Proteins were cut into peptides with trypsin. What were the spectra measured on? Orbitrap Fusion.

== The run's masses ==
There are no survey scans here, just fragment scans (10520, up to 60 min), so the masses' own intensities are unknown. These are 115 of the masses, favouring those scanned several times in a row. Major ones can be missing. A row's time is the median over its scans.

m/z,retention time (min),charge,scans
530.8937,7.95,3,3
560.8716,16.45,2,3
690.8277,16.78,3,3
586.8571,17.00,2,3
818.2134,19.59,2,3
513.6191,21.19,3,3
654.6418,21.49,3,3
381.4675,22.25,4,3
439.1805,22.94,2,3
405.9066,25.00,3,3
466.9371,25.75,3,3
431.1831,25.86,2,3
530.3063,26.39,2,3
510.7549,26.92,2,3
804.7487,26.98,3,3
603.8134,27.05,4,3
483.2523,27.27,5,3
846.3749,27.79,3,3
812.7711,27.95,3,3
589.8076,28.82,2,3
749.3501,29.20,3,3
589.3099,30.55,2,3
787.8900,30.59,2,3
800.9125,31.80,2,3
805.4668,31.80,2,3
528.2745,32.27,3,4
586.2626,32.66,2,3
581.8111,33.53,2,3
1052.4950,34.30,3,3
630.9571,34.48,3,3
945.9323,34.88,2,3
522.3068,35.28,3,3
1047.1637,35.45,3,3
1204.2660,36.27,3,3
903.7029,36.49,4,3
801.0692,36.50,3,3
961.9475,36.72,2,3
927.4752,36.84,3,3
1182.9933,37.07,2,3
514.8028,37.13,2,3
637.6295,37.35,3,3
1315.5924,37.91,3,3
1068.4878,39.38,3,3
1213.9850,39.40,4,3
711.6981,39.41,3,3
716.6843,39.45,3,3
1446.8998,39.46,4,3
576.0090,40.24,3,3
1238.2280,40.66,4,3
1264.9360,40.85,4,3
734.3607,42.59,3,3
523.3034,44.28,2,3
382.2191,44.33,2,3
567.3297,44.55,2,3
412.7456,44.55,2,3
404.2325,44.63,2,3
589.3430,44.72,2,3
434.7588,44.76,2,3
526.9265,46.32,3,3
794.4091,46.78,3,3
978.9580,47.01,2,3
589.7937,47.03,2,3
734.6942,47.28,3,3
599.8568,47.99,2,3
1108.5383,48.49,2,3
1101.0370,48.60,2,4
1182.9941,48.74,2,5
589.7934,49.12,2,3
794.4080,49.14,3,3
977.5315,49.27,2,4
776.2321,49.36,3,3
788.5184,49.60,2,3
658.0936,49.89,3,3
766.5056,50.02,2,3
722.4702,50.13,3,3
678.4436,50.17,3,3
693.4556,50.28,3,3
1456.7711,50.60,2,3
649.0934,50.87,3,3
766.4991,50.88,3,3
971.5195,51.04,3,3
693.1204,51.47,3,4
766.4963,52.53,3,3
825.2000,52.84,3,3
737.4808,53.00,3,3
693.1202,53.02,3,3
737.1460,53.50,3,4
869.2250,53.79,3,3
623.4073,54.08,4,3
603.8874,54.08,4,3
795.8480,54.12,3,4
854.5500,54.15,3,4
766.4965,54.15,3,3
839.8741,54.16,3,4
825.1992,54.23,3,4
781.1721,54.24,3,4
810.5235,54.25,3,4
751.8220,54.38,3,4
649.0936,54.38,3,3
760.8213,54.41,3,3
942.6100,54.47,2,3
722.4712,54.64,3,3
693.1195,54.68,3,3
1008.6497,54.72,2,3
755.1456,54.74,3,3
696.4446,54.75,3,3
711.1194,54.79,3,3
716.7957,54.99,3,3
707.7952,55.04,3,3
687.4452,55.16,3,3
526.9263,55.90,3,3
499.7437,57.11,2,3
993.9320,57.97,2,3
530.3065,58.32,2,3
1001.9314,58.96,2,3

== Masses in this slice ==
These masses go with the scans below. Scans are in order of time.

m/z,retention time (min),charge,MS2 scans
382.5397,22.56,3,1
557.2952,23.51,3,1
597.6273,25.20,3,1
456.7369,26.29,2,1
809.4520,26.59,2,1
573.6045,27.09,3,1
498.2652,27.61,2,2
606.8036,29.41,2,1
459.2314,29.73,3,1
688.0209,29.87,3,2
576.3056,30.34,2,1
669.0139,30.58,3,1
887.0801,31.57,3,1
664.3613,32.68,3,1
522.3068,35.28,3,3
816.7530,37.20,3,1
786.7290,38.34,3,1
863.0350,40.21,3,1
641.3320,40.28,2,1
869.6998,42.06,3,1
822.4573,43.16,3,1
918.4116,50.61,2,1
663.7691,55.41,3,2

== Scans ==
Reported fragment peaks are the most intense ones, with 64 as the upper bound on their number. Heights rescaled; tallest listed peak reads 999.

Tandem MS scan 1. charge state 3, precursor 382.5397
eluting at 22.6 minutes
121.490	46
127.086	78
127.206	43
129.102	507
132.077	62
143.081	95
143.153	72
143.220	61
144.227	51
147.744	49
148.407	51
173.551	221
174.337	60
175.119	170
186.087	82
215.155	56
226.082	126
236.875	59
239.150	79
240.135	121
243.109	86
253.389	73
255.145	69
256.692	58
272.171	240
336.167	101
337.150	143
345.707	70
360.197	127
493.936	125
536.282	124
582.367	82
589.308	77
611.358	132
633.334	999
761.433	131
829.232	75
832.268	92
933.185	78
Sequences that fit:
1. AANQKPYTPR | 99%
What each peak is:
121.490	46 none
127.086	78 none
127.206	43 none
129.102	507 none
132.077	62 none
143.081	95 b2+
143.153	72 none
143.220	61 none
144.227	51 none
147.744	49 none
148.407	51 none
173.551	221 none
174.337	60 none
175.119	170 y1+
186.087	82 none
215.155	56 none
226.082	126 none
236.875	59 none
239.150	79 none
240.135	121 none
243.109	86 none
253.389	73 none
255.145	69 y2-NH3+
256.692	58 none
272.171	240 y2+
336.167	101 none
337.150	143 none
345.707	70 none
360.197	127 none
493.936	125 none
536.282	124 y4+
582.367	82 none
589.308	77 none
611.358	132 none
633.334	999 y5+
761.433	131 y6+
829.232	75 none
832.268	92 none
933.185	78 none

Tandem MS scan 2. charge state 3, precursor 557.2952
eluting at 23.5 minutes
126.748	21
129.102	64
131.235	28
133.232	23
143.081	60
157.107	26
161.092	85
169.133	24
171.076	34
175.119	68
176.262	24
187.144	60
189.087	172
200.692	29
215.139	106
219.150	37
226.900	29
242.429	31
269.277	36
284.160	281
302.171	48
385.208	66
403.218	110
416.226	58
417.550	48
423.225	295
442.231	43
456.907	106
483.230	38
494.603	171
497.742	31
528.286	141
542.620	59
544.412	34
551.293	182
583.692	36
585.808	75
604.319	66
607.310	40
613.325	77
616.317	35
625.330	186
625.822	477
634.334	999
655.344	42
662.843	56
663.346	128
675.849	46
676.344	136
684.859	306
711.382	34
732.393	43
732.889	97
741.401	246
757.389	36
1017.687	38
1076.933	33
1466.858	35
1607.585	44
Sequences that fit:
1. STLTPGGSRPGSRPGSR | 90%
What each peak is:
126.748	21 none
129.102	64 none
131.235	28 none
133.232	23 none
143.081	60 none
157.107	26 y1-H2O+
161.092	85 a2+
169.133	24 none
171.076	34 b2-H2O+
175.119	68 y1+
176.262	24 none
187.144	60 int(TL-CO)
189.087	172 b2+
200.692	29 none
215.139	106 int(TL)
219.150	37 none
226.900	29 none
242.429	31 none
269.277	36 none
284.160	281 b3-H2O+
302.171	48 b3+
385.208	66 b4-H2O+
403.218	110 b4+
416.226	58 y4+
417.550	48 none
423.225	295 none
442.231	43 none
456.907	106 y14+++
483.230	38 none
494.603	171 y15+++
497.742	31 none
528.286	141 y16+++
542.620	59 none
544.412	34 none
551.293	182 prec-H2O+++
583.692	36 none
585.808	75 y12++
604.319	66 none
607.310	40 none
613.325	77 none
616.317	35 none
625.330	186 y13-H2O++
625.822	477 y13-NH3++
634.334	999 y13++
655.344	42 none
662.843	56 none
663.346	128 none
675.849	46 y14-H2O++
676.344	136 y14-NH3++
684.859	306 y14++
711.382	34 none
732.393	43 y15-H2O++
732.889	97 y15-NH3++
741.401	246 y15++
757.389	36 none
1017.687	38 none
1076.933	33 none
1466.858	35 none
1607.585	44 none

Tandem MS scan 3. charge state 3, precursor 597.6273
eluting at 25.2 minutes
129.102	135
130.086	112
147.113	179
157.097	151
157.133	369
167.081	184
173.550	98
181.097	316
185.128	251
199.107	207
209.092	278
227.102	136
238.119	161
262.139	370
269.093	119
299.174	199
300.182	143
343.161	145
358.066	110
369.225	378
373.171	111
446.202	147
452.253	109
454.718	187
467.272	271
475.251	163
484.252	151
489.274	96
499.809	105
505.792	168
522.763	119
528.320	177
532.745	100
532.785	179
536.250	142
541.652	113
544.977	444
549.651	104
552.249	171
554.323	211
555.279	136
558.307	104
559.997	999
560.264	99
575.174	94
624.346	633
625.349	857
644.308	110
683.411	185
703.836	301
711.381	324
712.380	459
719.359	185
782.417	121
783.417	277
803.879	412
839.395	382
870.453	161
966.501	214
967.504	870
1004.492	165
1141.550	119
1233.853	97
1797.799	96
Sequences that fit:
1. LAAEHQHGEVTNLEDK | 99%
What each peak is:
129.102	135 y1-H2O+
130.086	112 y1-NH3+
147.113	179 y1+
157.097	151 none
157.133	369 a2+
167.081	184 none
173.550	98 none
181.097	316 none
185.128	251 b2+
199.107	207 none
209.092	278 none
227.102	136 none
238.119	161 none
262.139	370 y2+
269.093	119 none
299.174	199 none
300.182	143 none
343.161	145 none
358.066	110 none
369.225	378 none
373.171	111 y3-H2O+
446.202	147 none
452.253	109 none
454.718	187 none
467.272	271 none
475.251	163 none
484.252	151 none
489.274	96 none
499.809	105 none
505.792	168 none
522.763	119 none
528.320	177 none
532.745	100 none
532.785	179 none
536.250	142 y14+++
541.652	113 none
544.977	444 none
549.651	104 none
552.249	171 none
554.323	211 none
555.279	136 none
558.307	104 none
559.997	999 none
560.264	99 none
575.174	94 none
624.346	633 none
625.349	857 none
644.308	110 b12++
683.411	185 none
703.836	301 y12++
711.381	324 none
712.380	459 none
719.359	185 y6+
782.417	121 none
783.417	277 none
803.879	412 y14++
839.395	382 y15++
870.453	161 none
966.501	214 none
967.504	870 none
1004.492	165 y9+
1141.550	119 y10+
1233.853	97 none
1797.799	96 none

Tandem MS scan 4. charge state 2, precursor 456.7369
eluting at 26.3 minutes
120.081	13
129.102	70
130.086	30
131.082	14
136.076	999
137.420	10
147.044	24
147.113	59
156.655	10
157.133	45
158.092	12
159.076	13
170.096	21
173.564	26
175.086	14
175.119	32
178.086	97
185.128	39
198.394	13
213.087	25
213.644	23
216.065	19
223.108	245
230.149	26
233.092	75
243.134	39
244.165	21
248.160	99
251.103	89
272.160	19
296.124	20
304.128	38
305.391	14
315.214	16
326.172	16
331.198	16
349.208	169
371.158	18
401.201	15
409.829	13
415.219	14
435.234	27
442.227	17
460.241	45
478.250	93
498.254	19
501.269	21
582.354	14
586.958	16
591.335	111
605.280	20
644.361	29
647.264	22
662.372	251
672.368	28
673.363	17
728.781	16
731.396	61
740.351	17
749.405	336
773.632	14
Sequences that fit:
1. YSALETTK | 99%
What each peak is:
120.081	13 none
129.102	70 y1-H2O+
130.086	30 y1-NH3+
131.082	14 int(SA-CO)
136.076	999 Y immonium
137.420	10 none
147.044	24 none
147.113	59 y1+
156.655	10 none
157.133	45 int(AL-CO)
158.092	12 none
159.076	13 int(SA)
170.096	21 none
173.564	26 none
175.086	14 none
175.119	32 none
178.086	97 none
185.128	39 int(AL)
198.394	13 none
213.087	25 none
213.644	23 none
216.065	19 none
223.108	245 a2+
230.149	26 y2-H2O+
233.092	75 b2-H2O+
243.134	39 int(LE)
244.165	21 none
248.160	99 y2+
251.103	89 b2+
272.160	19 int(SAL)
296.124	20 none
304.128	38 b3-H2O+
305.391	14 none
315.214	16 none
326.172	16 none
331.198	16 y3-H2O+
349.208	169 y3+
371.158	18 none
401.201	15 int(SALE)
409.829	13 none
415.219	14 int(ALET)
435.234	27 none
442.227	17 none
460.241	45 y4-H2O+
478.250	93 y4+
498.254	19 none
501.269	21 none
582.354	14 none
586.958	16 none
591.335	111 y5+
605.280	20 none
644.361	29 y6-H2O+
647.264	22 none
662.372	251 y6+
672.368	28 none
673.363	17 none
728.781	16 none
731.396	61 y7-H2O+
740.351	17 none
749.405	336 y7+
773.632	14 none

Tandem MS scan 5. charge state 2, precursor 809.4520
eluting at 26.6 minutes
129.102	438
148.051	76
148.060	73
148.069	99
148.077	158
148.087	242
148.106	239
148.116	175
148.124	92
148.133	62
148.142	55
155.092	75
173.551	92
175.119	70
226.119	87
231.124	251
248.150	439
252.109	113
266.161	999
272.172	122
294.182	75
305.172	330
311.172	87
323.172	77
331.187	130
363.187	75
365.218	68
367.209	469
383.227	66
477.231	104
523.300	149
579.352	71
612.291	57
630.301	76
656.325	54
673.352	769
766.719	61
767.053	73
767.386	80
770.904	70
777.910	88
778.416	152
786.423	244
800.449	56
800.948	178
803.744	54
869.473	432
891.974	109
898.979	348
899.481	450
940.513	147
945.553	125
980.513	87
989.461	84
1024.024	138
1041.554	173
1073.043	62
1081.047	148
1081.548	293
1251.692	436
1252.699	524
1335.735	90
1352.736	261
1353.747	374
Sequences that fit:
1. HKTPITAPVPVNSEK | 99%
What each peak is:
129.102	438 y1-H2O+
148.051	76 none
148.060	73 none
148.069	99 none
148.077	158 none
148.087	242 none
148.106	239 none
148.116	175 none
148.124	92 none
148.133	62 none
148.142	55 none
155.092	75 none
173.551	92 none
175.119	70 none
226.119	87 none
231.124	251 none
248.150	439 b2-H2O+
252.109	113 none
266.161	999 b2+
272.172	122 none
294.182	75 int(PVP)
305.172	330 none
311.172	87 int(PVN)
323.172	77 none
331.187	130 none
363.187	75 y3+
365.218	68 int(APVP)
367.209	469 b3+
383.227	66 int(PITA)
477.231	104 y4+
523.300	149 none
579.352	71 int(PITAPV)
612.291	57 none
630.301	76 none
656.325	54 y6-NH3+
673.352	769 y6+
766.719	61 none
767.053	73 none
767.386	80 none
770.904	70 none
777.910	88 none
778.416	152 none
786.423	244 none
800.449	56 prec-H2O++
800.948	178 none
803.744	54 none
869.473	432 y8+
891.974	109 none
898.979	348 none
899.481	450 none
940.513	147 y9+
945.553	125 b9+
980.513	87 none
989.461	84 none
1024.024	138 none
1041.554	173 y10+
1073.043	62 none
1081.047	148 none
1081.548	293 none
1251.692	436 y12+
1252.699	524 y12+ iso1
1335.735	90 none
1352.736	261 y13+
1353.747	374 y13+ iso1

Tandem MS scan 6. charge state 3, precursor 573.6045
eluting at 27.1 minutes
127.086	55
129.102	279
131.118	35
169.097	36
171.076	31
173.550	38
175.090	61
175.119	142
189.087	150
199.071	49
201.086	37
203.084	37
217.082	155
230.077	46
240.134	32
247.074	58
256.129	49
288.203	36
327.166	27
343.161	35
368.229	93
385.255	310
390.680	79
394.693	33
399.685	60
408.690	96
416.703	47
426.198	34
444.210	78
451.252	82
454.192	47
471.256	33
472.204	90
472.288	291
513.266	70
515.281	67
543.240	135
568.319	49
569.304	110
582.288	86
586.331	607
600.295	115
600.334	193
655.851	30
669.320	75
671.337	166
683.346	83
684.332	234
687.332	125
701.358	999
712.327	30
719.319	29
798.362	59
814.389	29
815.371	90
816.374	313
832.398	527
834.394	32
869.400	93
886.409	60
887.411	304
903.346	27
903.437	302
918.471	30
Sequences that fit:
1. SEKPASSEAMDNSPIR | 99%
What each peak is:
127.086	55 none
129.102	279 none
131.118	35 none
169.097	36 int(PA)
171.076	31 none
173.550	38 none
175.090	61 int(AM-CO)
175.119	142 y1+
189.087	150 a2+
199.071	49 b2-H2O+
201.086	37 int(EA)
203.084	37 int(AM)
217.082	155 b2+
230.077	46 int(DN)
240.134	32 none
247.074	58 int(MD)
256.129	49 int(PAS)
288.203	36 y2+
327.166	27 b3-H2O+
343.161	35 int(PASS)
368.229	93 y3-NH3+
385.255	310 y3+
390.680	79 none
394.693	33 none
399.685	60 b8-H2O++
408.690	96 b8++
416.703	47 y7++
426.198	34 none
444.210	78 b9++
451.252	82 none
454.192	47 none
471.256	33 none
472.204	90 int(PASSE)
472.288	291 y4+
513.266	70 b5+
515.281	67 none
543.240	135 int(PASSEA)
568.319	49 y5-H2O+
569.304	110 y5-NH3+
582.288	86 b6-H2O+
586.331	607 y5+
600.295	115 b6+
600.334	193 none
655.851	30 none
669.320	75 b7-H2O+
671.337	166 none
683.346	83 y6-H2O+
684.332	234 y6-NH3+
687.332	125 b7+
701.358	999 y6+
712.327	30 none
719.319	29 none
798.362	59 b8-H2O+
814.389	29 y7-H2O+
815.371	90 y7-NH3+
816.374	313 b8+
832.398	527 y7+
834.394	32 none
869.400	93 b9-H2O+
886.409	60 y8-NH3+
887.411	304 b9+
903.346	27 none
903.437	302 y8+
918.471	30 none

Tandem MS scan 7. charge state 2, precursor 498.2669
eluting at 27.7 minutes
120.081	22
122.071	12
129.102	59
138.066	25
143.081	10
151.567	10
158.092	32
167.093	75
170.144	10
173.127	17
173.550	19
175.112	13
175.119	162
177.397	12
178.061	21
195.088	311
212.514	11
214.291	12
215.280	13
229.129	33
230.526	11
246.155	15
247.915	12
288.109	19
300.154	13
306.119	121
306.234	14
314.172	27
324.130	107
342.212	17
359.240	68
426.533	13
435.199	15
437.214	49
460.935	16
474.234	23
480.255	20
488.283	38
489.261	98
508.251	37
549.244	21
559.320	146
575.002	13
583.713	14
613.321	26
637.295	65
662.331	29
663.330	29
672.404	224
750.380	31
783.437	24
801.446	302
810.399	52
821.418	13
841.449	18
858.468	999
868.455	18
Sequences that fit:
1. HGELAELAR | 99%
What each peak is:
120.081	22 none
122.071	12 none
129.102	59 none
138.066	25 none
143.081	10 none
151.567	10 none
158.092	32 y1-NH3+
167.093	75 a2+
170.144	10 none
173.127	17 none
173.550	19 none
175.112	13 none
175.119	162 y1+
177.397	12 none
178.061	21 none
195.088	311 b2+
212.514	11 none
214.291	12 none
215.280	13 none
229.129	33 y2-NH3+
230.526	11 none
246.155	15 y2+
247.915	12 none
288.109	19 none
300.154	13 int(GEL)
306.119	121 b3-H2O+
306.234	14 none
314.172	27 int(ELA)
324.130	107 b3+
342.212	17 y3-NH3+
359.240	68 y3+
426.533	13 none
435.199	15 none
437.214	49 b4+
460.935	16 none
474.234	23 none
480.255	20 a5+
488.283	38 y4+
489.261	98 prec-H2O++
508.251	37 b5+
549.244	21 none
559.320	146 y5+
575.002	13 none
583.713	14 none
613.321	26 none
637.295	65 b6+
662.331	29 none
663.330	29 none
672.404	224 y6+
750.380	31 b7+
783.437	24 y7-H2O+
801.446	302 y7+
810.399	52 none
821.418	13 b8+
841.449	18 y8-NH3+
858.468	999 y8+
868.455	18 none

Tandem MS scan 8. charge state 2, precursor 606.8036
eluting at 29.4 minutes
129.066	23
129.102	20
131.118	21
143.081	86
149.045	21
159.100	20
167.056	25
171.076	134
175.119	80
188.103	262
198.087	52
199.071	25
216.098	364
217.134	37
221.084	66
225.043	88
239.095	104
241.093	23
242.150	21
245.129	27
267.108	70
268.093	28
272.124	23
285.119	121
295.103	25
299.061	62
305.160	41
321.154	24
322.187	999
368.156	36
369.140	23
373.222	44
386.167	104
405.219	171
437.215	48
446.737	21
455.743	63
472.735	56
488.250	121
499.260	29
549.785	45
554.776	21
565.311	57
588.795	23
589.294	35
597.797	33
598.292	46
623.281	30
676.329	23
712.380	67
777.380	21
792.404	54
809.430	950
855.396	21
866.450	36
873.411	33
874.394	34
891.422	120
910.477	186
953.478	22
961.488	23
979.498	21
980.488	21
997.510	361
Sequences that fit:
1. NTSTPFKDFR | 99%
What each peak is:
129.066	23 none
129.102	20 none
131.118	21 none
143.081	86 none
149.045	21 none
159.100	20 none
167.056	25 none
171.076	134 none
175.119	80 y1+
188.103	262 a2+
198.087	52 b2-H2O+
199.071	25 b2-NH3+
216.098	364 b2+
217.134	37 int(PF-CO)
221.084	66 none
225.043	88 none
239.095	104 none
241.093	23 none
242.150	21 none
245.129	27 int(PF)
267.108	70 none
268.093	28 none
272.124	23 none
285.119	121 b3-H2O+
295.103	25 none
299.061	62 none
305.160	41 y2-NH3+
321.154	24 none
322.187	999 y2+
368.156	36 none
369.140	23 none
373.222	44 int(PFK)
386.167	104 b4-H2O+
405.219	171 y6++
437.215	48 y3+
446.737	21 y7-H2O++
455.743	63 y7++
472.735	56 none
488.250	121 int(PFKD)
499.260	29 y8++
549.785	45 y9++
554.776	21 none
565.311	57 y4+
588.795	23 none
589.294	35 none
597.797	33 prec-H2O++
598.292	46 prec-NH3++
623.281	30 none
676.329	23 none
712.380	67 y5+
777.380	21 none
792.404	54 y6-NH3+
809.430	950 y6+
855.396	21 none
866.450	36 none
873.411	33 b8-H2O+
874.394	34 b8-NH3+
891.422	120 b8+
910.477	186 y7+
953.478	22 none
961.488	23 none
979.498	21 y8-H2O+
980.488	21 y8-NH3+
997.510	361 y8+

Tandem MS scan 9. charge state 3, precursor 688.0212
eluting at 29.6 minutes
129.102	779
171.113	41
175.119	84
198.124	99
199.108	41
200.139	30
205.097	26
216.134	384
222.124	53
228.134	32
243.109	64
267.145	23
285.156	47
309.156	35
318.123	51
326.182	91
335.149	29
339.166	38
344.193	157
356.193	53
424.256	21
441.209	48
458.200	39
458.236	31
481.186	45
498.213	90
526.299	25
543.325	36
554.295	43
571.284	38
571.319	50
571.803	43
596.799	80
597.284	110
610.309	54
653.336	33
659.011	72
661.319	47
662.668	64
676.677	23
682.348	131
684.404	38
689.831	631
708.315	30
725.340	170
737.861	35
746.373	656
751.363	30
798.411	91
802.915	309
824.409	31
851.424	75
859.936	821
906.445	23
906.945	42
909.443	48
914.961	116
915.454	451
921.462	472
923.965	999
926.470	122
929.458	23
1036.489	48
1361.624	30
Sequences that fit:
1. SKQNLIGERDPVQVYC[Carbamidomethyl]R | 99%
What each peak is:
129.102	779 none
171.113	41 int(IG)
175.119	84 y1+
198.124	99 b2-H2O+
199.108	41 b2-NH3+
200.139	30 int(NL-CO)
205.097	26 none
216.134	384 b2+
222.124	53 none
228.134	32 int(NL)
243.109	64 int(QN)
267.145	23 none
285.156	47 none
309.156	35 none
318.123	51 y2-NH3+
326.182	91 b3-H2O+
335.149	29 y2+
339.166	38 none
344.193	157 b3+
356.193	53 int(QNL)
424.256	21 int(PVQV)
441.209	48 b4-NH3+
458.200	39 int(GERD)
458.236	31 b4+
481.186	45 y3-NH3+
498.213	90 y3+
526.299	25 none
543.325	36 a5+
554.295	43 b5-NH3+
571.284	38 none
571.319	50 b5+
571.803	43 none
596.799	80 y9++
597.284	110 y4+
610.309	54 none
653.336	33 none
659.011	72 y16+++
661.319	47 y10++
662.668	64 none
676.677	23 none
682.348	131 prec-NH3+++
684.404	38 b6+
689.831	631 y11++
708.315	30 y5-NH3+
725.340	170 y5+
737.861	35 y12-NH3++
746.373	656 y12++
751.363	30 none
798.411	91 none
802.915	309 y13++
824.409	31 y6+
851.424	75 y14-NH3++
859.936	821 y14++
906.445	23 none
906.945	42 none
909.443	48 none
914.961	116 y15-H2O++
915.454	451 y15-NH3++
921.462	472 y7+
923.965	999 y15++
926.470	122 none
929.458	23 none
1036.489	48 y8+
1361.624	30 y11-NH3+

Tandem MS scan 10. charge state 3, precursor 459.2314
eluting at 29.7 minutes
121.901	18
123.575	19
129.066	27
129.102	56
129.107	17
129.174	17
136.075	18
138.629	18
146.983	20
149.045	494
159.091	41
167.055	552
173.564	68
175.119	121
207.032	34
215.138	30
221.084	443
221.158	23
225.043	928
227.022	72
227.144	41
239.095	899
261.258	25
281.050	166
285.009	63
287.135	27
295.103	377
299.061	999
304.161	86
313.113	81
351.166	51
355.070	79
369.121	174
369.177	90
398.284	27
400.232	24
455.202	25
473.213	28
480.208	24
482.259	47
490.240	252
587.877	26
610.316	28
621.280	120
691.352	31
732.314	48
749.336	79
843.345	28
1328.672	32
Sequences that fit:
1. QKEIQQMWER | 90%
What each peak is:
121.901	18 none
123.575	19 none
129.066	27 none
129.102	56 none
129.107	17 none
129.174	17 none
136.075	18 none
138.629	18 none
146.983	20 none
149.045	494 none
159.091	41 W immonium
167.055	552 none
173.564	68 none
175.119	121 y1+
207.032	34 none
215.138	30 none
221.084	443 none
221.158	23 none
225.043	928 none
227.022	72 none
227.144	41 none
239.095	899 none
261.258	25 none
281.050	166 none
285.009	63 none
287.135	27 y2-NH3+
295.103	377 none
299.061	999 none
304.161	86 y2+
313.113	81 none
351.166	51 none
355.070	79 none
369.121	174 none
369.177	90 b3-NH3+
398.284	27 none
400.232	24 none
455.202	25 none
473.213	28 y3-NH3+
480.208	24 none
482.259	47 b4-NH3+
490.240	252 y3+
587.877	26 none
610.316	28 b5-NH3+
621.280	120 y4+
691.352	31 none
732.314	48 y5-NH3+
749.336	79 y5+
843.345	28 none
1328.672	32 none

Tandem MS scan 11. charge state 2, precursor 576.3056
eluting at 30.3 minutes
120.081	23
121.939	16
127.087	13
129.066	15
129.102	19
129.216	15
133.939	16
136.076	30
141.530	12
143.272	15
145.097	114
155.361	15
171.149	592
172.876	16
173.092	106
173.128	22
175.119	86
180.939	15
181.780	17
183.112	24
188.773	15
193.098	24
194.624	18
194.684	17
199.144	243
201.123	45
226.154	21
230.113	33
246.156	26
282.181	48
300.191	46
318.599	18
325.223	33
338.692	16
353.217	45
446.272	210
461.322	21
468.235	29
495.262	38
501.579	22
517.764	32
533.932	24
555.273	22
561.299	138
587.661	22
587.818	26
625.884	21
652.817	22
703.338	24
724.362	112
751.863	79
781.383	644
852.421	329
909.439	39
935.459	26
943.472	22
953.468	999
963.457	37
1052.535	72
Sequences that fit:
1. VVTAGYDSIAR | 99%
What each peak is:
120.081	23 none
121.939	16 none
127.087	13 none
129.066	15 int(AG)
129.102	19 none
129.216	15 none
133.939	16 none
136.076	30 Y immonium
141.530	12 none
143.272	15 none
145.097	114 int(TA-CO)
155.361	15 none
171.149	592 a2+
172.876	16 none
173.092	106 int(TA)
173.128	22 int(VT-CO)
175.119	86 y1+
180.939	15 none
181.780	17 none
183.112	24 int(VT-H2O)
188.773	15 none
193.098	24 none
194.624	18 none
194.684	17 none
199.144	243 b2+
201.123	45 int(VT)
226.154	21 none
230.113	33 int(TAG)
246.156	26 y2+
282.181	48 b3-H2O+
300.191	46 b3+
318.599	18 none
325.223	33 none
338.692	16 none
353.217	45 b4-H2O+
446.272	210 y4+
461.322	21 none
468.235	29 y9-H2O++
495.262	38 none
501.579	22 none
517.764	32 y10-H2O++
533.932	24 none
555.273	22 none
561.299	138 y5+
587.661	22 none
587.818	26 none
625.884	21 none
652.817	22 none
703.338	24 none
724.362	112 y6+
751.863	79 none
781.383	644 y7+
852.421	329 y8+
909.439	39 none
935.459	26 y9-H2O+
943.472	22 none
953.468	999 y9+
963.457	37 none
1052.535	72 y10+

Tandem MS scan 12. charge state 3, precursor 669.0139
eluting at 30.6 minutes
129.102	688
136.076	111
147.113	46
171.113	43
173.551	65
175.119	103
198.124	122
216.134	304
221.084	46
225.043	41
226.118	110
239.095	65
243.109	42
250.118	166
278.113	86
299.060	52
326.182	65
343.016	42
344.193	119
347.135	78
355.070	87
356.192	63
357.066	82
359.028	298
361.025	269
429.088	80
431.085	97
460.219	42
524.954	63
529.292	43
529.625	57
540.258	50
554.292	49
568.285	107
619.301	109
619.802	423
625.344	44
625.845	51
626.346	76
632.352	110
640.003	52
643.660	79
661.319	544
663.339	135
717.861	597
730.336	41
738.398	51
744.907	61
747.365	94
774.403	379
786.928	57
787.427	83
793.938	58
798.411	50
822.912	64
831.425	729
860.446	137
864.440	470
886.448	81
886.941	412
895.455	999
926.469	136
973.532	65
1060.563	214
Against scan 9, the neutral mass is about 57.02 Da lighter. Shared peaks include that scan's b2+, b3+ and y1+. Shifted by that mass, divided by the ion's charge: that scan's y4+ to 540.258, y7+ to 864.440, y9++ to 568.285, y11++ to 661.319, y12++ to 717.861.
Sequences that fit:
1. SKQNLIGERDPVQVYCR | 99%
What each peak is:
129.102	688 none
136.076	111 Y immonium
147.113	46 none
171.113	43 int(IG)
173.551	65 none
175.119	103 y1+
198.124	122 b2-H2O+
216.134	304 b2+
221.084	46 none
225.043	41 none
226.118	110 none
239.095	65 none
243.109	42 int(QN)
250.118	166 none
278.113	86 none
299.060	52 none
326.182	65 b3-H2O+
343.016	42 none
344.193	119 b3+
347.135	78 none
355.070	87 none
356.192	63 int(QNL)
357.066	82 none
359.028	298 none
361.025	269 none
429.088	80 none
431.085	97 none
460.219	42 none
524.954	63 none
529.292	43 none
529.625	57 none
540.258	50 y4+
554.292	49 b5-NH3+
568.285	107 y9++
619.301	109 none
619.802	423 none
625.344	44 none
625.845	51 none
626.346	76 none
632.352	110 none
640.003	52 y16+++
643.660	79 none
661.319	544 y11++
663.339	135 prec-NH3+++
717.861	597 y12++
730.336	41 none
738.398	51 none
744.907	61 none
747.365	94 none
774.403	379 y13++
786.928	57 none
787.427	83 none
793.938	58 none
798.411	50 none
822.912	64 y14-NH3++
831.425	729 y14++
860.446	137 none
864.440	470 y7+
886.448	81 y15-H2O++
886.941	412 y15-NH3++
895.455	999 y15++
926.469	136 none
973.532	65 none
1060.563	214 none

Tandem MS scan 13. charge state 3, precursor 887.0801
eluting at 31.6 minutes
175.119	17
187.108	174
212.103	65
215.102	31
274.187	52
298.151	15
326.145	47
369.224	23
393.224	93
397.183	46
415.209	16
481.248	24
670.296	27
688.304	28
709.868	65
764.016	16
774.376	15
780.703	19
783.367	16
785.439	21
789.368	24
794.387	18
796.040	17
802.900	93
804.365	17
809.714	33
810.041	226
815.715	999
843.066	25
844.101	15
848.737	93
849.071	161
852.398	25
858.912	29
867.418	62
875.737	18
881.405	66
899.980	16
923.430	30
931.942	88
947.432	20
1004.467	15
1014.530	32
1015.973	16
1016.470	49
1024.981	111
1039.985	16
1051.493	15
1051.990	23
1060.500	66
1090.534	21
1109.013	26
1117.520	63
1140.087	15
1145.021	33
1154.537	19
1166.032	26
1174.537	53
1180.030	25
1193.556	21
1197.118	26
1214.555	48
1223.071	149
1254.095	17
Sequences that fit:
1. DVPNNAWEEGEYRGGAEPYRPPR | 99%
What each peak is:
175.119	17 y1+
187.108	174 a2+
212.103	65 none
215.102	31 b2+
274.187	52 none
298.151	15 none
326.145	47 int(PNN)
369.224	23 y3+
393.224	93 y6++
397.183	46 int(PNNA)
415.209	16 none
481.248	24 none
670.296	27 none
688.304	28 none
709.868	65 y12++
764.016	16 none
774.376	15 none
780.703	19 none
783.367	16 y20+++
785.439	21 y6+
789.368	24 none
794.387	18 y14-NH3++
796.040	17 none
802.900	93 y14++
804.365	17 none
809.714	33 none
810.041	226 none
815.715	999 y21+++
843.066	25 none
844.101	15 none
848.737	93 y22+++
849.071	161 y22+++ iso1
852.398	25 none
858.912	29 y15-NH3++
867.418	62 y15++
875.737	18 none
881.405	66 prec-NH3+++
899.980	16 none
923.430	30 y16-NH3++
931.942	88 y16++
947.432	20 none
1004.467	15 none
1014.530	32 none
1015.973	16 y17-H2O++
1016.470	49 y17-NH3++
1024.981	111 y17++
1039.985	16 none
1051.493	15 y18-H2O++
1051.990	23 y18-NH3++
1060.500	66 y18++
1090.534	21 none
1109.013	26 y19-NH3++
1117.520	63 y19++
1140.087	15 none
1145.021	33 none
1154.537	19 none
1166.032	26 y20-NH3++
1174.537	53 y20++
1180.030	25 none
1193.556	21 none
1197.118	26 none
1214.555	48 y21-NH3++
1223.071	149 y21++
1254.095	17 none

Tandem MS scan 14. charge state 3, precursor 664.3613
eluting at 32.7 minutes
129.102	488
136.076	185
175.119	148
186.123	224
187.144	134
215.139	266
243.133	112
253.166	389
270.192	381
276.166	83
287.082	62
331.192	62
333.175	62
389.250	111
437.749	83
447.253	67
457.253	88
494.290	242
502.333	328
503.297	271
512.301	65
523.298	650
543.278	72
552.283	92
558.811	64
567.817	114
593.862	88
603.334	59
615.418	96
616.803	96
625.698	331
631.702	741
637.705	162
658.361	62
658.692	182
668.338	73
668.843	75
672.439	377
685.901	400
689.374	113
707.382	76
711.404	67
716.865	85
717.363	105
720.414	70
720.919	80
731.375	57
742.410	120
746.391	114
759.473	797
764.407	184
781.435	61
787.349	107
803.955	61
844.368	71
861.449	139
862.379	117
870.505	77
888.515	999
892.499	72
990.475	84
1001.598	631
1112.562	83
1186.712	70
Sequences that fit:
1. LRPSS[Phospho]PSGKLESGIILTR | 95%
What each peak is:
129.102	488 none
136.076	185 none
175.119	148 y1+
186.123	224 y3-H2O++
187.144	134 int(LT-CO)
215.139	266 int(LT)
243.133	112 int(LE)
253.166	389 b2-NH3+
270.192	381 b2+
276.166	83 y2+
287.082	62 none
331.192	62 none
333.175	62 none
389.250	111 y3+
437.749	83 none
447.253	67 none
457.253	88 none
494.290	242 none
502.333	328 y4+
503.297	271 b10-H3PO4++
512.301	65 none
523.298	650 b5-H3PO4+
543.278	72 b10-H2O++
552.283	92 b10++
558.811	64 none
567.817	114 b11-H3PO4++
593.862	88 y11++
603.334	59 none
615.418	96 y5+
616.803	96 b11++
625.698	331 none
631.702	741 prec-H3PO4+++
637.705	162 none
658.361	62 prec-H2O+++
658.692	182 none
668.338	73 none
668.843	75 none
672.439	377 y6+
685.901	400 y13++
689.374	113 none
707.382	76 b7-H3PO4+
711.404	67 none
716.865	85 none
717.363	105 none
720.414	70 y14-H3PO4++
720.919	80 y14-H3PO4++ iso1
731.375	57 none
742.410	120 none
746.391	114 none
759.473	797 y7+
764.407	184 b8-H3PO4+
781.435	61 none
787.349	107 b7-H2O+
803.955	61 none
844.368	71 b8-H2O+
861.449	139 y16++
862.379	117 b8+
870.505	77 y8-H2O+
888.515	999 y8+
892.499	72 b9-H3PO4+
990.475	84 b9+
1001.598	631 y9+
1112.562	83 none
1186.712	70 y11+

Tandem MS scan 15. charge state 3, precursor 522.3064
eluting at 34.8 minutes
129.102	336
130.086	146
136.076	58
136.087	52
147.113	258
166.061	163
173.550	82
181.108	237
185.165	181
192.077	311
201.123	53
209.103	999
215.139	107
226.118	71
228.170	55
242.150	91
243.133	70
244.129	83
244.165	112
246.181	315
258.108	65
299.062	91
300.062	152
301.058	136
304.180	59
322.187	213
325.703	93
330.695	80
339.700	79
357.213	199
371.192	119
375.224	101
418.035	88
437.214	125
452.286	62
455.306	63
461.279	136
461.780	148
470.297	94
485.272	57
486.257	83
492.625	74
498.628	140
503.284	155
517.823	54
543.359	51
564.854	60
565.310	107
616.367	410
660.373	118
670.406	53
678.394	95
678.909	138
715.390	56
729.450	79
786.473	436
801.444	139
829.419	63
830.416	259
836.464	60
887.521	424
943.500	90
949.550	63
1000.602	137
Sequences that fit:
1. AHIDKLTGILQEVK | 99%
What each peak is:
129.102	336 y1-H2O+
130.086	146 y1-NH3+
136.076	58 none
136.087	52 none
147.113	258 y1+
166.061	163 none
173.550	82 none
181.108	237 a2+
185.165	181 none
192.077	311 none
201.123	53 none
209.103	999 b2+
215.139	107 int(LT)
226.118	71 none
228.170	55 y2-H2O+
242.150	91 int(LQ)
243.133	70 none
244.129	83 int(DK)
244.165	112 none
246.181	315 y2+
258.108	65 int(QE)
299.062	91 none
300.062	152 none
301.058	136 none
304.180	59 b3-H2O+
322.187	213 b3+
325.703	93 none
330.695	80 b6-H2O++
339.700	79 b6++
357.213	199 y3-H2O+
371.192	119 int(LQE)
375.224	101 y3+
418.035	88 none
437.214	125 b4+
452.286	62 none
455.306	63 none
461.279	136 none
461.780	148 none
470.297	94 int(IDKL)
485.272	57 y4-H2O+
486.257	83 y4-NH3+
492.625	74 none
498.628	140 y13+++
503.284	155 y4+
517.823	54 none
543.359	51 none
564.854	60 y10++
565.310	107 b5+
616.367	410 y5+
660.373	118 b12++
670.406	53 none
678.394	95 b6+
678.909	138 y12++
715.390	56 none
729.450	79 y6+
786.473	436 y7+
801.444	139 none
829.419	63 none
830.416	259 none
836.464	60 b8+
887.521	424 y8+
943.500	90 none
949.550	63 b9+
1000.602	137 y9+

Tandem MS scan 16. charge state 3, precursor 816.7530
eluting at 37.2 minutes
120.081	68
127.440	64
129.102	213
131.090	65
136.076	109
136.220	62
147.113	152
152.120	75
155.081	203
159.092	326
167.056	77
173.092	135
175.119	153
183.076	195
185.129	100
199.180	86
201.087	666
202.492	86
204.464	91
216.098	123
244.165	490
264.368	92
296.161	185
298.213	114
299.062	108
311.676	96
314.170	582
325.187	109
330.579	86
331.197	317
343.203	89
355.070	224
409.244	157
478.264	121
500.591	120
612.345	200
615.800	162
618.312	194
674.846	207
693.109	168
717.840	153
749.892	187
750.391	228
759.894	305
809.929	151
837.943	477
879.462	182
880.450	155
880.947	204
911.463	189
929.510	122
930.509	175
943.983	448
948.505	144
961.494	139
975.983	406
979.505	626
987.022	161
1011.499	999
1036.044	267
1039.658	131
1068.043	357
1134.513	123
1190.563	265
Sequences that fit:
1. EALLAEM[Oxidation]GVAVREDGGTVGVFSPK | 99%
What each peak is:
120.081	68 F immonium
127.440	64 none
129.102	213 y1-H2O+
131.090	65 none
136.076	109 none
136.220	62 none
147.113	152 y1+
152.120	75 none
155.081	203 none
159.092	326 none
167.056	77 none
173.092	135 a2+
175.119	153 none
183.076	195 b2-H2O+
185.129	100 int(AL)
199.180	86 none
201.087	666 b2+
202.492	86 none
204.464	91 none
216.098	123 int(GGT)
244.165	490 y2+
264.368	92 none
296.161	185 b3-H2O+
298.213	114 int(ALL)
299.062	108 none
311.676	96 none
314.170	582 b3+
325.187	109 none
330.579	86 none
331.197	317 y3+
343.203	89 none
355.070	224 none
409.244	157 b4-H2O+
478.264	121 y4+
500.591	120 none
612.345	200 none
615.800	162 none
618.312	194 none
674.846	207 y13++
693.109	168 none
717.840	153 none
749.892	187 none
750.391	228 none
759.894	305 y15++
809.929	151 none
837.943	477 y17++
879.462	182 y18-CH4SO++
880.450	155 none
880.947	204 none
911.463	189 y18++
929.510	122 none
930.509	175 y10-H2O+
943.983	448 y19-CH4SO++
948.505	144 y10+
961.494	139 none
975.983	406 y19++
979.505	626 y20-CH4SO++
987.022	161 none
1011.499	999 y20++
1036.044	267 y21-CH4SO++
1039.658	131 none
1068.043	357 y21++
1134.513	123 none
1190.563	265 none

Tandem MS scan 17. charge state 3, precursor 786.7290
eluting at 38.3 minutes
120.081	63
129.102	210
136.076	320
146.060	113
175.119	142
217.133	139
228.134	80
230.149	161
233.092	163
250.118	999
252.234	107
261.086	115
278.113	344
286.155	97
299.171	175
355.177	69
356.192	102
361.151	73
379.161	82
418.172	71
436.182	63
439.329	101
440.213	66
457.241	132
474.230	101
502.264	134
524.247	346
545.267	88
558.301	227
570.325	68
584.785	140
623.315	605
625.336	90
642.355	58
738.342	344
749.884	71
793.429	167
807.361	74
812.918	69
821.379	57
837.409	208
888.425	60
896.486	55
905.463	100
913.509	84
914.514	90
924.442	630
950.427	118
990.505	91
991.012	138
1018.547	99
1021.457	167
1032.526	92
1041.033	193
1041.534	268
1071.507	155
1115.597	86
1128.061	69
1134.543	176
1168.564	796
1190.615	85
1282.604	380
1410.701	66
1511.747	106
Sequences that fit:
1. NYTGINAITKNPFSVDVGYER | 99%
What each peak is:
120.081	63 F immonium
129.102	210 none
136.076	320 Y immonium
146.060	113 none
175.119	142 y1+
217.133	139 none
228.134	80 int(IN)
230.149	161 int(TK)
233.092	163 none
250.118	999 a2+
252.234	107 none
261.086	115 b2-NH3+
278.113	344 b2+
286.155	97 none
299.171	175 int(INA)
355.177	69 none
356.192	102 int(GINA)
361.151	73 b3-H2O+
379.161	82 b3+
418.172	71 b4-H2O+
436.182	63 b4+
439.329	101 none
440.213	66 none
457.241	132 none
474.230	101 none
502.264	134 none
524.247	346 y4+
545.267	88 none
558.301	227 none
570.325	68 none
584.785	140 y10++
623.315	605 y5+
625.336	90 none
642.355	58 none
738.342	344 y6+
749.884	71 none
793.429	167 none
807.361	74 none
812.918	69 y14++
821.379	57 none
837.409	208 y7+
888.425	60 none
896.486	55 none
905.463	100 y16++
913.509	84 none
914.514	90 none
924.442	630 y8+
950.427	118 none
990.505	91 y18++
991.012	138 y18++ iso1
1018.547	99 none
1021.457	167 none
1032.526	92 y19-NH3++
1041.033	193 y19++
1041.534	268 y19++ iso1
1071.507	155 y9+
1115.597	86 none
1128.061	69 none
1134.543	176 none
1168.564	796 y10+
1190.615	85 b11+
1282.604	380 y11+
1410.701	66 y12+
1511.747	106 y13+

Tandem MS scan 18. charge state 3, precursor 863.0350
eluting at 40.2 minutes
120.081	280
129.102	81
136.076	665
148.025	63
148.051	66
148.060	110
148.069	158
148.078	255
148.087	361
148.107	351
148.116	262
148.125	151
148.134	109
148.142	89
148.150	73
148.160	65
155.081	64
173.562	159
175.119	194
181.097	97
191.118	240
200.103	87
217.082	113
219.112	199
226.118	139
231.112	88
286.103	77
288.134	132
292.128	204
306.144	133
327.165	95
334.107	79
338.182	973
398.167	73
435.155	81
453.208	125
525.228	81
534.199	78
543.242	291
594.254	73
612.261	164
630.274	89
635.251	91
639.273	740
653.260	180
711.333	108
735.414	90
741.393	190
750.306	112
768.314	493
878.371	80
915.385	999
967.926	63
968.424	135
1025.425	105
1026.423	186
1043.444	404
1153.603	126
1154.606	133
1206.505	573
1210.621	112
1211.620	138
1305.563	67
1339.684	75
Sequences that fit:
1. AFSMDTPGATTDSVYQFEGEDYR | 99%
What each peak is:
120.081	280 F immonium
129.102	81 none
136.076	665 Y immonium
148.025	63 none
148.051	66 none
148.060	110 none
148.069	158 none
148.078	255 none
148.087	361 none
148.107	351 none
148.116	262 none
148.125	151 none
148.134	109 none
148.142	89 none
148.150	73 none
148.160	65 none
155.081	64 int(PG)
173.562	159 none
175.119	194 y1+
181.097	97 none
191.118	240 a2+
200.103	87 none
217.082	113 int(DT)
219.112	199 b2+
226.118	139 int(PGA)
231.112	88 none
286.103	77 none
288.134	132 b3-H2O+
292.128	204 int(YQ)
306.144	133 b3+
327.165	95 int(TPGA)
334.107	79 int(SMD)
338.182	973 y2+
398.167	73 none
435.155	81 int(SMDT)
453.208	125 y3+
525.228	81 none
534.199	78 b5-H2O+
543.242	291 int(PGATTD)
594.254	73 none
612.261	164 none
630.274	89 none
635.251	91 b6-H2O+
639.273	740 y5+
653.260	180 b6+
711.333	108 none
735.414	90 none
741.393	190 none
750.306	112 b7+
768.314	493 y6+
878.371	80 b9+
915.385	999 y7+
967.926	63 y17++
968.424	135 y17++ iso1
1025.425	105 y8-H2O+
1026.423	186 y8-NH3+
1043.444	404 y8+
1153.603	126 none
1154.606	133 none
1206.505	573 y9+
1210.621	112 none
1211.620	138 none
1305.563	67 y10+
1339.684	75 none

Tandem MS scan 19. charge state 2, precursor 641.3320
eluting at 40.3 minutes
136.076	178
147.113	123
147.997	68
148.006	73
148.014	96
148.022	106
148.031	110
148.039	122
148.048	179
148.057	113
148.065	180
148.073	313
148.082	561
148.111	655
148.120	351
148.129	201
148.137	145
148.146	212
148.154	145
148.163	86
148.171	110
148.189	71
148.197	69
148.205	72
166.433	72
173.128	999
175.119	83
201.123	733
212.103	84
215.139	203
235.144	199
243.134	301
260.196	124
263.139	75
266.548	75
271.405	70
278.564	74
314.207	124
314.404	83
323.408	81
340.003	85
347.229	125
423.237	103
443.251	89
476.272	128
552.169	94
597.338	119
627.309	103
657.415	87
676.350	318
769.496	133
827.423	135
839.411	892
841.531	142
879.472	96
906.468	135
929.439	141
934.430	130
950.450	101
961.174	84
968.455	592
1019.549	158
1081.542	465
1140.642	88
Sequences that fit:
1. SLLEYAEESIK | 99%
What each peak is:
136.076	178 Y immonium
147.113	123 y1+
147.997	68 none
148.006	73 none
148.014	96 none
148.022	106 none
148.031	110 none
148.039	122 none
148.048	179 none
148.057	113 none
148.065	180 none
148.073	313 none
148.082	561 none
148.111	655 none
148.120	351 none
148.129	201 none
148.137	145 none
148.146	212 none
148.154	145 none
148.163	86 none
148.171	110 none
148.189	71 none
148.197	69 none
148.205	72 none
166.433	72 none
173.128	999 a2+
175.119	83 none
201.123	733 b2+
212.103	84 none
215.139	203 int(LE-CO)
235.144	199 none
243.134	301 int(LE)
260.196	124 y2+
263.139	75 none
266.548	75 none
271.405	70 none
278.564	74 none
314.207	124 b3+
314.404	83 none
323.408	81 none
340.003	85 none
347.229	125 y3+
423.237	103 none
443.251	89 b4+
476.272	128 y4+
552.169	94 none
597.338	119 none
627.309	103 none
657.415	87 none
676.350	318 y6+
769.496	133 none
827.423	135 none
839.411	892 y7+
841.531	142 none
879.472	96 none
906.468	135 none
929.439	141 none
934.430	130 none
950.450	101 y8-H2O+
961.174	84 none
968.455	592 y8+
1019.549	158 none
1081.542	465 y9+
1140.642	88 none
Further peaks fit a co-eluting peptide: TERPIPNALDYIDFTR/3 at m/z 641.00, with y1+ 175.119, y3+ 423.237, b5+ 597.338, b8+ 879.472, y7+ 929.439

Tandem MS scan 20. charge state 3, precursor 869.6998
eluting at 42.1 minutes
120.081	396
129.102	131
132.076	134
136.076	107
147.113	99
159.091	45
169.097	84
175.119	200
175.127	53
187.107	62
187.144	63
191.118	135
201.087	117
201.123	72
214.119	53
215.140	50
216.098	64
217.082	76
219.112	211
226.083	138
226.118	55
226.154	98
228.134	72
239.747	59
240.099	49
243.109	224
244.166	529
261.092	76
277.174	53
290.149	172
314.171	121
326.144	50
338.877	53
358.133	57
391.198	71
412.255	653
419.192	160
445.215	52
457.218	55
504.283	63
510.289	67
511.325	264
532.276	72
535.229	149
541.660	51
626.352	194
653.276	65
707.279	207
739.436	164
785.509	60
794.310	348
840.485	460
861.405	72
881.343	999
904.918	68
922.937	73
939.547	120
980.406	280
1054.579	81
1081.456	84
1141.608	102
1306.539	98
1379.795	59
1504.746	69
Sequences that fit:
1. AFAELMETEMMQNTVSSGDNMDR | 99%
What each peak is:
120.081	396 F immonium
129.102	131 none
132.076	134 none
136.076	107 none
147.113	99 none
159.091	45 none
169.097	84 none
175.119	200 y1+
175.127	53 none
187.107	62 none
187.144	63 none
191.118	135 a2+
201.087	117 none
201.123	72 none
214.119	53 none
215.140	50 none
216.098	64 none
217.082	76 none
219.112	211 b2+
226.083	138 none
226.118	55 none
226.154	98 none
228.134	72 none
239.747	59 none
240.099	49 none
243.109	224 none
244.166	529 none
261.092	76 none
277.174	53 none
290.149	172 b3+
314.171	121 int(AEL)
326.144	50 none
338.877	53 none
358.133	57 none
391.198	71 a4+
412.255	653 none
419.192	160 b4+
445.215	52 int(AELM)
457.218	55 none
504.283	63 a5+
510.289	67 none
511.325	264 none
532.276	72 b5+
535.229	149 y4+
541.660	51 none
626.352	194 none
653.276	65 y12-H2O++
707.279	207 y6+
739.436	164 none
785.509	60 none
794.310	348 y7+
840.485	460 none
861.405	72 none
881.343	999 y8+
904.918	68 none
922.937	73 none
939.547	120 none
980.406	280 y9+
1054.579	81 none
1081.456	84 y10+
1141.608	102 none
1306.539	98 y12-NH3+
1379.795	59 none
1504.746	69 none

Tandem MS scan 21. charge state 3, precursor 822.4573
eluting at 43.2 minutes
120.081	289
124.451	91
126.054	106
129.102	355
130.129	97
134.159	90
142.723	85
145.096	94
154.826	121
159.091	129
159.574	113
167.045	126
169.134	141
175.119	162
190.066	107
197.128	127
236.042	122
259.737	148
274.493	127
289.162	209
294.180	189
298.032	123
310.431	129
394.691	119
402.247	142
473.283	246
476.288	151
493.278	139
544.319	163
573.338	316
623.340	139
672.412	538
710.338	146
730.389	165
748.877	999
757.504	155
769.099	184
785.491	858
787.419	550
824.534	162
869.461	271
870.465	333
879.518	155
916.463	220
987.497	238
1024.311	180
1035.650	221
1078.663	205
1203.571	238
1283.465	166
Sequences that fit:
1. LAPPPPLAVLPPVSEAEGWAALGGR | 98%
What each peak is:
120.081	289 none
124.451	91 none
126.054	106 none
129.102	355 none
130.129	97 none
134.159	90 none
142.723	85 none
145.096	94 none
154.826	121 none
159.091	129 W immonium
159.574	113 none
167.045	126 none
169.134	141 none
175.119	162 y1+
190.066	107 none
197.128	127 none
236.042	122 none
259.737	148 none
274.493	127 none
289.162	209 y3+
294.180	189 int(PPV)
298.032	123 none
310.431	129 none
394.691	119 none
402.247	142 y4+
473.283	246 y5+
476.288	151 b5+
493.278	139 none
544.319	163 y6+
573.338	316 b6+
623.340	139 none
672.412	538 none
710.338	146 none
730.389	165 none
748.877	999 y15++
757.504	155 none
769.099	184 none
785.491	858 none
787.419	550 y8+
824.534	162 none
869.461	271 none
870.465	333 none
879.518	155 none
916.463	220 y9+
987.497	238 y10+
1024.311	180 none
1035.650	221 none
1078.663	205 none
1203.571	238 y12+
1283.465	166 none

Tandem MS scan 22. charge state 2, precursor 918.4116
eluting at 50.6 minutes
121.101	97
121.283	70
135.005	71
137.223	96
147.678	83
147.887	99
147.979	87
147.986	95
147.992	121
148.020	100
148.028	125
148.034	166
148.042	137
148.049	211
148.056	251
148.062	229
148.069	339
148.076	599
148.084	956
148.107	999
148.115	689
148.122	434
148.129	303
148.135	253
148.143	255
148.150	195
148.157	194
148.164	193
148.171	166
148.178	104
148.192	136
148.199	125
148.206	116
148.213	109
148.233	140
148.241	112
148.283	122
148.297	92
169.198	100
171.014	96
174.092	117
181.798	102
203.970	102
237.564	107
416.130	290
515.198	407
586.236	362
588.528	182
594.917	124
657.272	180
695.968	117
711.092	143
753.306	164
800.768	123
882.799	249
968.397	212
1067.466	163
Sequences that fit: not identified

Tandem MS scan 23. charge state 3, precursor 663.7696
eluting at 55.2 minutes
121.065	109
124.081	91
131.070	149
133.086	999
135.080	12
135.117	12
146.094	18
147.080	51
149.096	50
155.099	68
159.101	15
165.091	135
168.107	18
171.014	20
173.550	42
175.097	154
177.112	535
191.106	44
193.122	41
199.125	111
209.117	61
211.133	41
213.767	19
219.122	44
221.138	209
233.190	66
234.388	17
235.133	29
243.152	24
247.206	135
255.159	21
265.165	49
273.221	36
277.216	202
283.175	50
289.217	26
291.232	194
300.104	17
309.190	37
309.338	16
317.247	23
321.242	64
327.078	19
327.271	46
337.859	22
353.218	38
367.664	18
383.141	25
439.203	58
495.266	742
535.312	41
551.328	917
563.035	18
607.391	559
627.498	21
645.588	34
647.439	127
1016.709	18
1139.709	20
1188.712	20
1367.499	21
Sequences that fit: not identified

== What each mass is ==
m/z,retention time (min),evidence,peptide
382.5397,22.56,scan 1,AANQKPYTPR
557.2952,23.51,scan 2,STLTPGGSRPGSRPGSR
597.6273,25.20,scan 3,LAAEHQHGEVTNLEDK
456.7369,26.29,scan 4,YSALETTK
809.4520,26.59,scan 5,HKTPITAPVPVNSEK
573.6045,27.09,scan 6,SEKPASSEAMDNSPIR
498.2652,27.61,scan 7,HGELAELAR
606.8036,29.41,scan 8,NTSTPFKDFR
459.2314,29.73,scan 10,QKEIQQMWER
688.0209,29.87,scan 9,SKQNLIGERDPVQVYC[Carbamidomethyl]R
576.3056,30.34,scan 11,VVTAGYDSIAR
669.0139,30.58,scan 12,SKQNLIGERDPVQVYCR
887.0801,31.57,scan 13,DVPNNAWEEGEYRGGAEPYRPPR
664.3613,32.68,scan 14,LRPSS[Phospho]PSGKLESGIILTR
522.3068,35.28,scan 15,AHIDKLTGILQEVK
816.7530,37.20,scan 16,EALLAEM[Oxidation]GVAVREDGGTVGVFSPK
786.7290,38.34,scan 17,NYTGINAITKNPFSVDVGYER
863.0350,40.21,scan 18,AFSMDTPGATTDSVYQFEGEDYR
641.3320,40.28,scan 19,SLLEYAEESIK
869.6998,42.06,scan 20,AFAELMETEMMQNTVSSGDNMDR
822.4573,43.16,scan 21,LAPPPPLAVLPPVSEAEGWAALGGR
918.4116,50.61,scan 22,unlabelled
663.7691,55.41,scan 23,"probably a PEG-type polymer or detergent, one of a series 44.026 Da apart in neutral mass"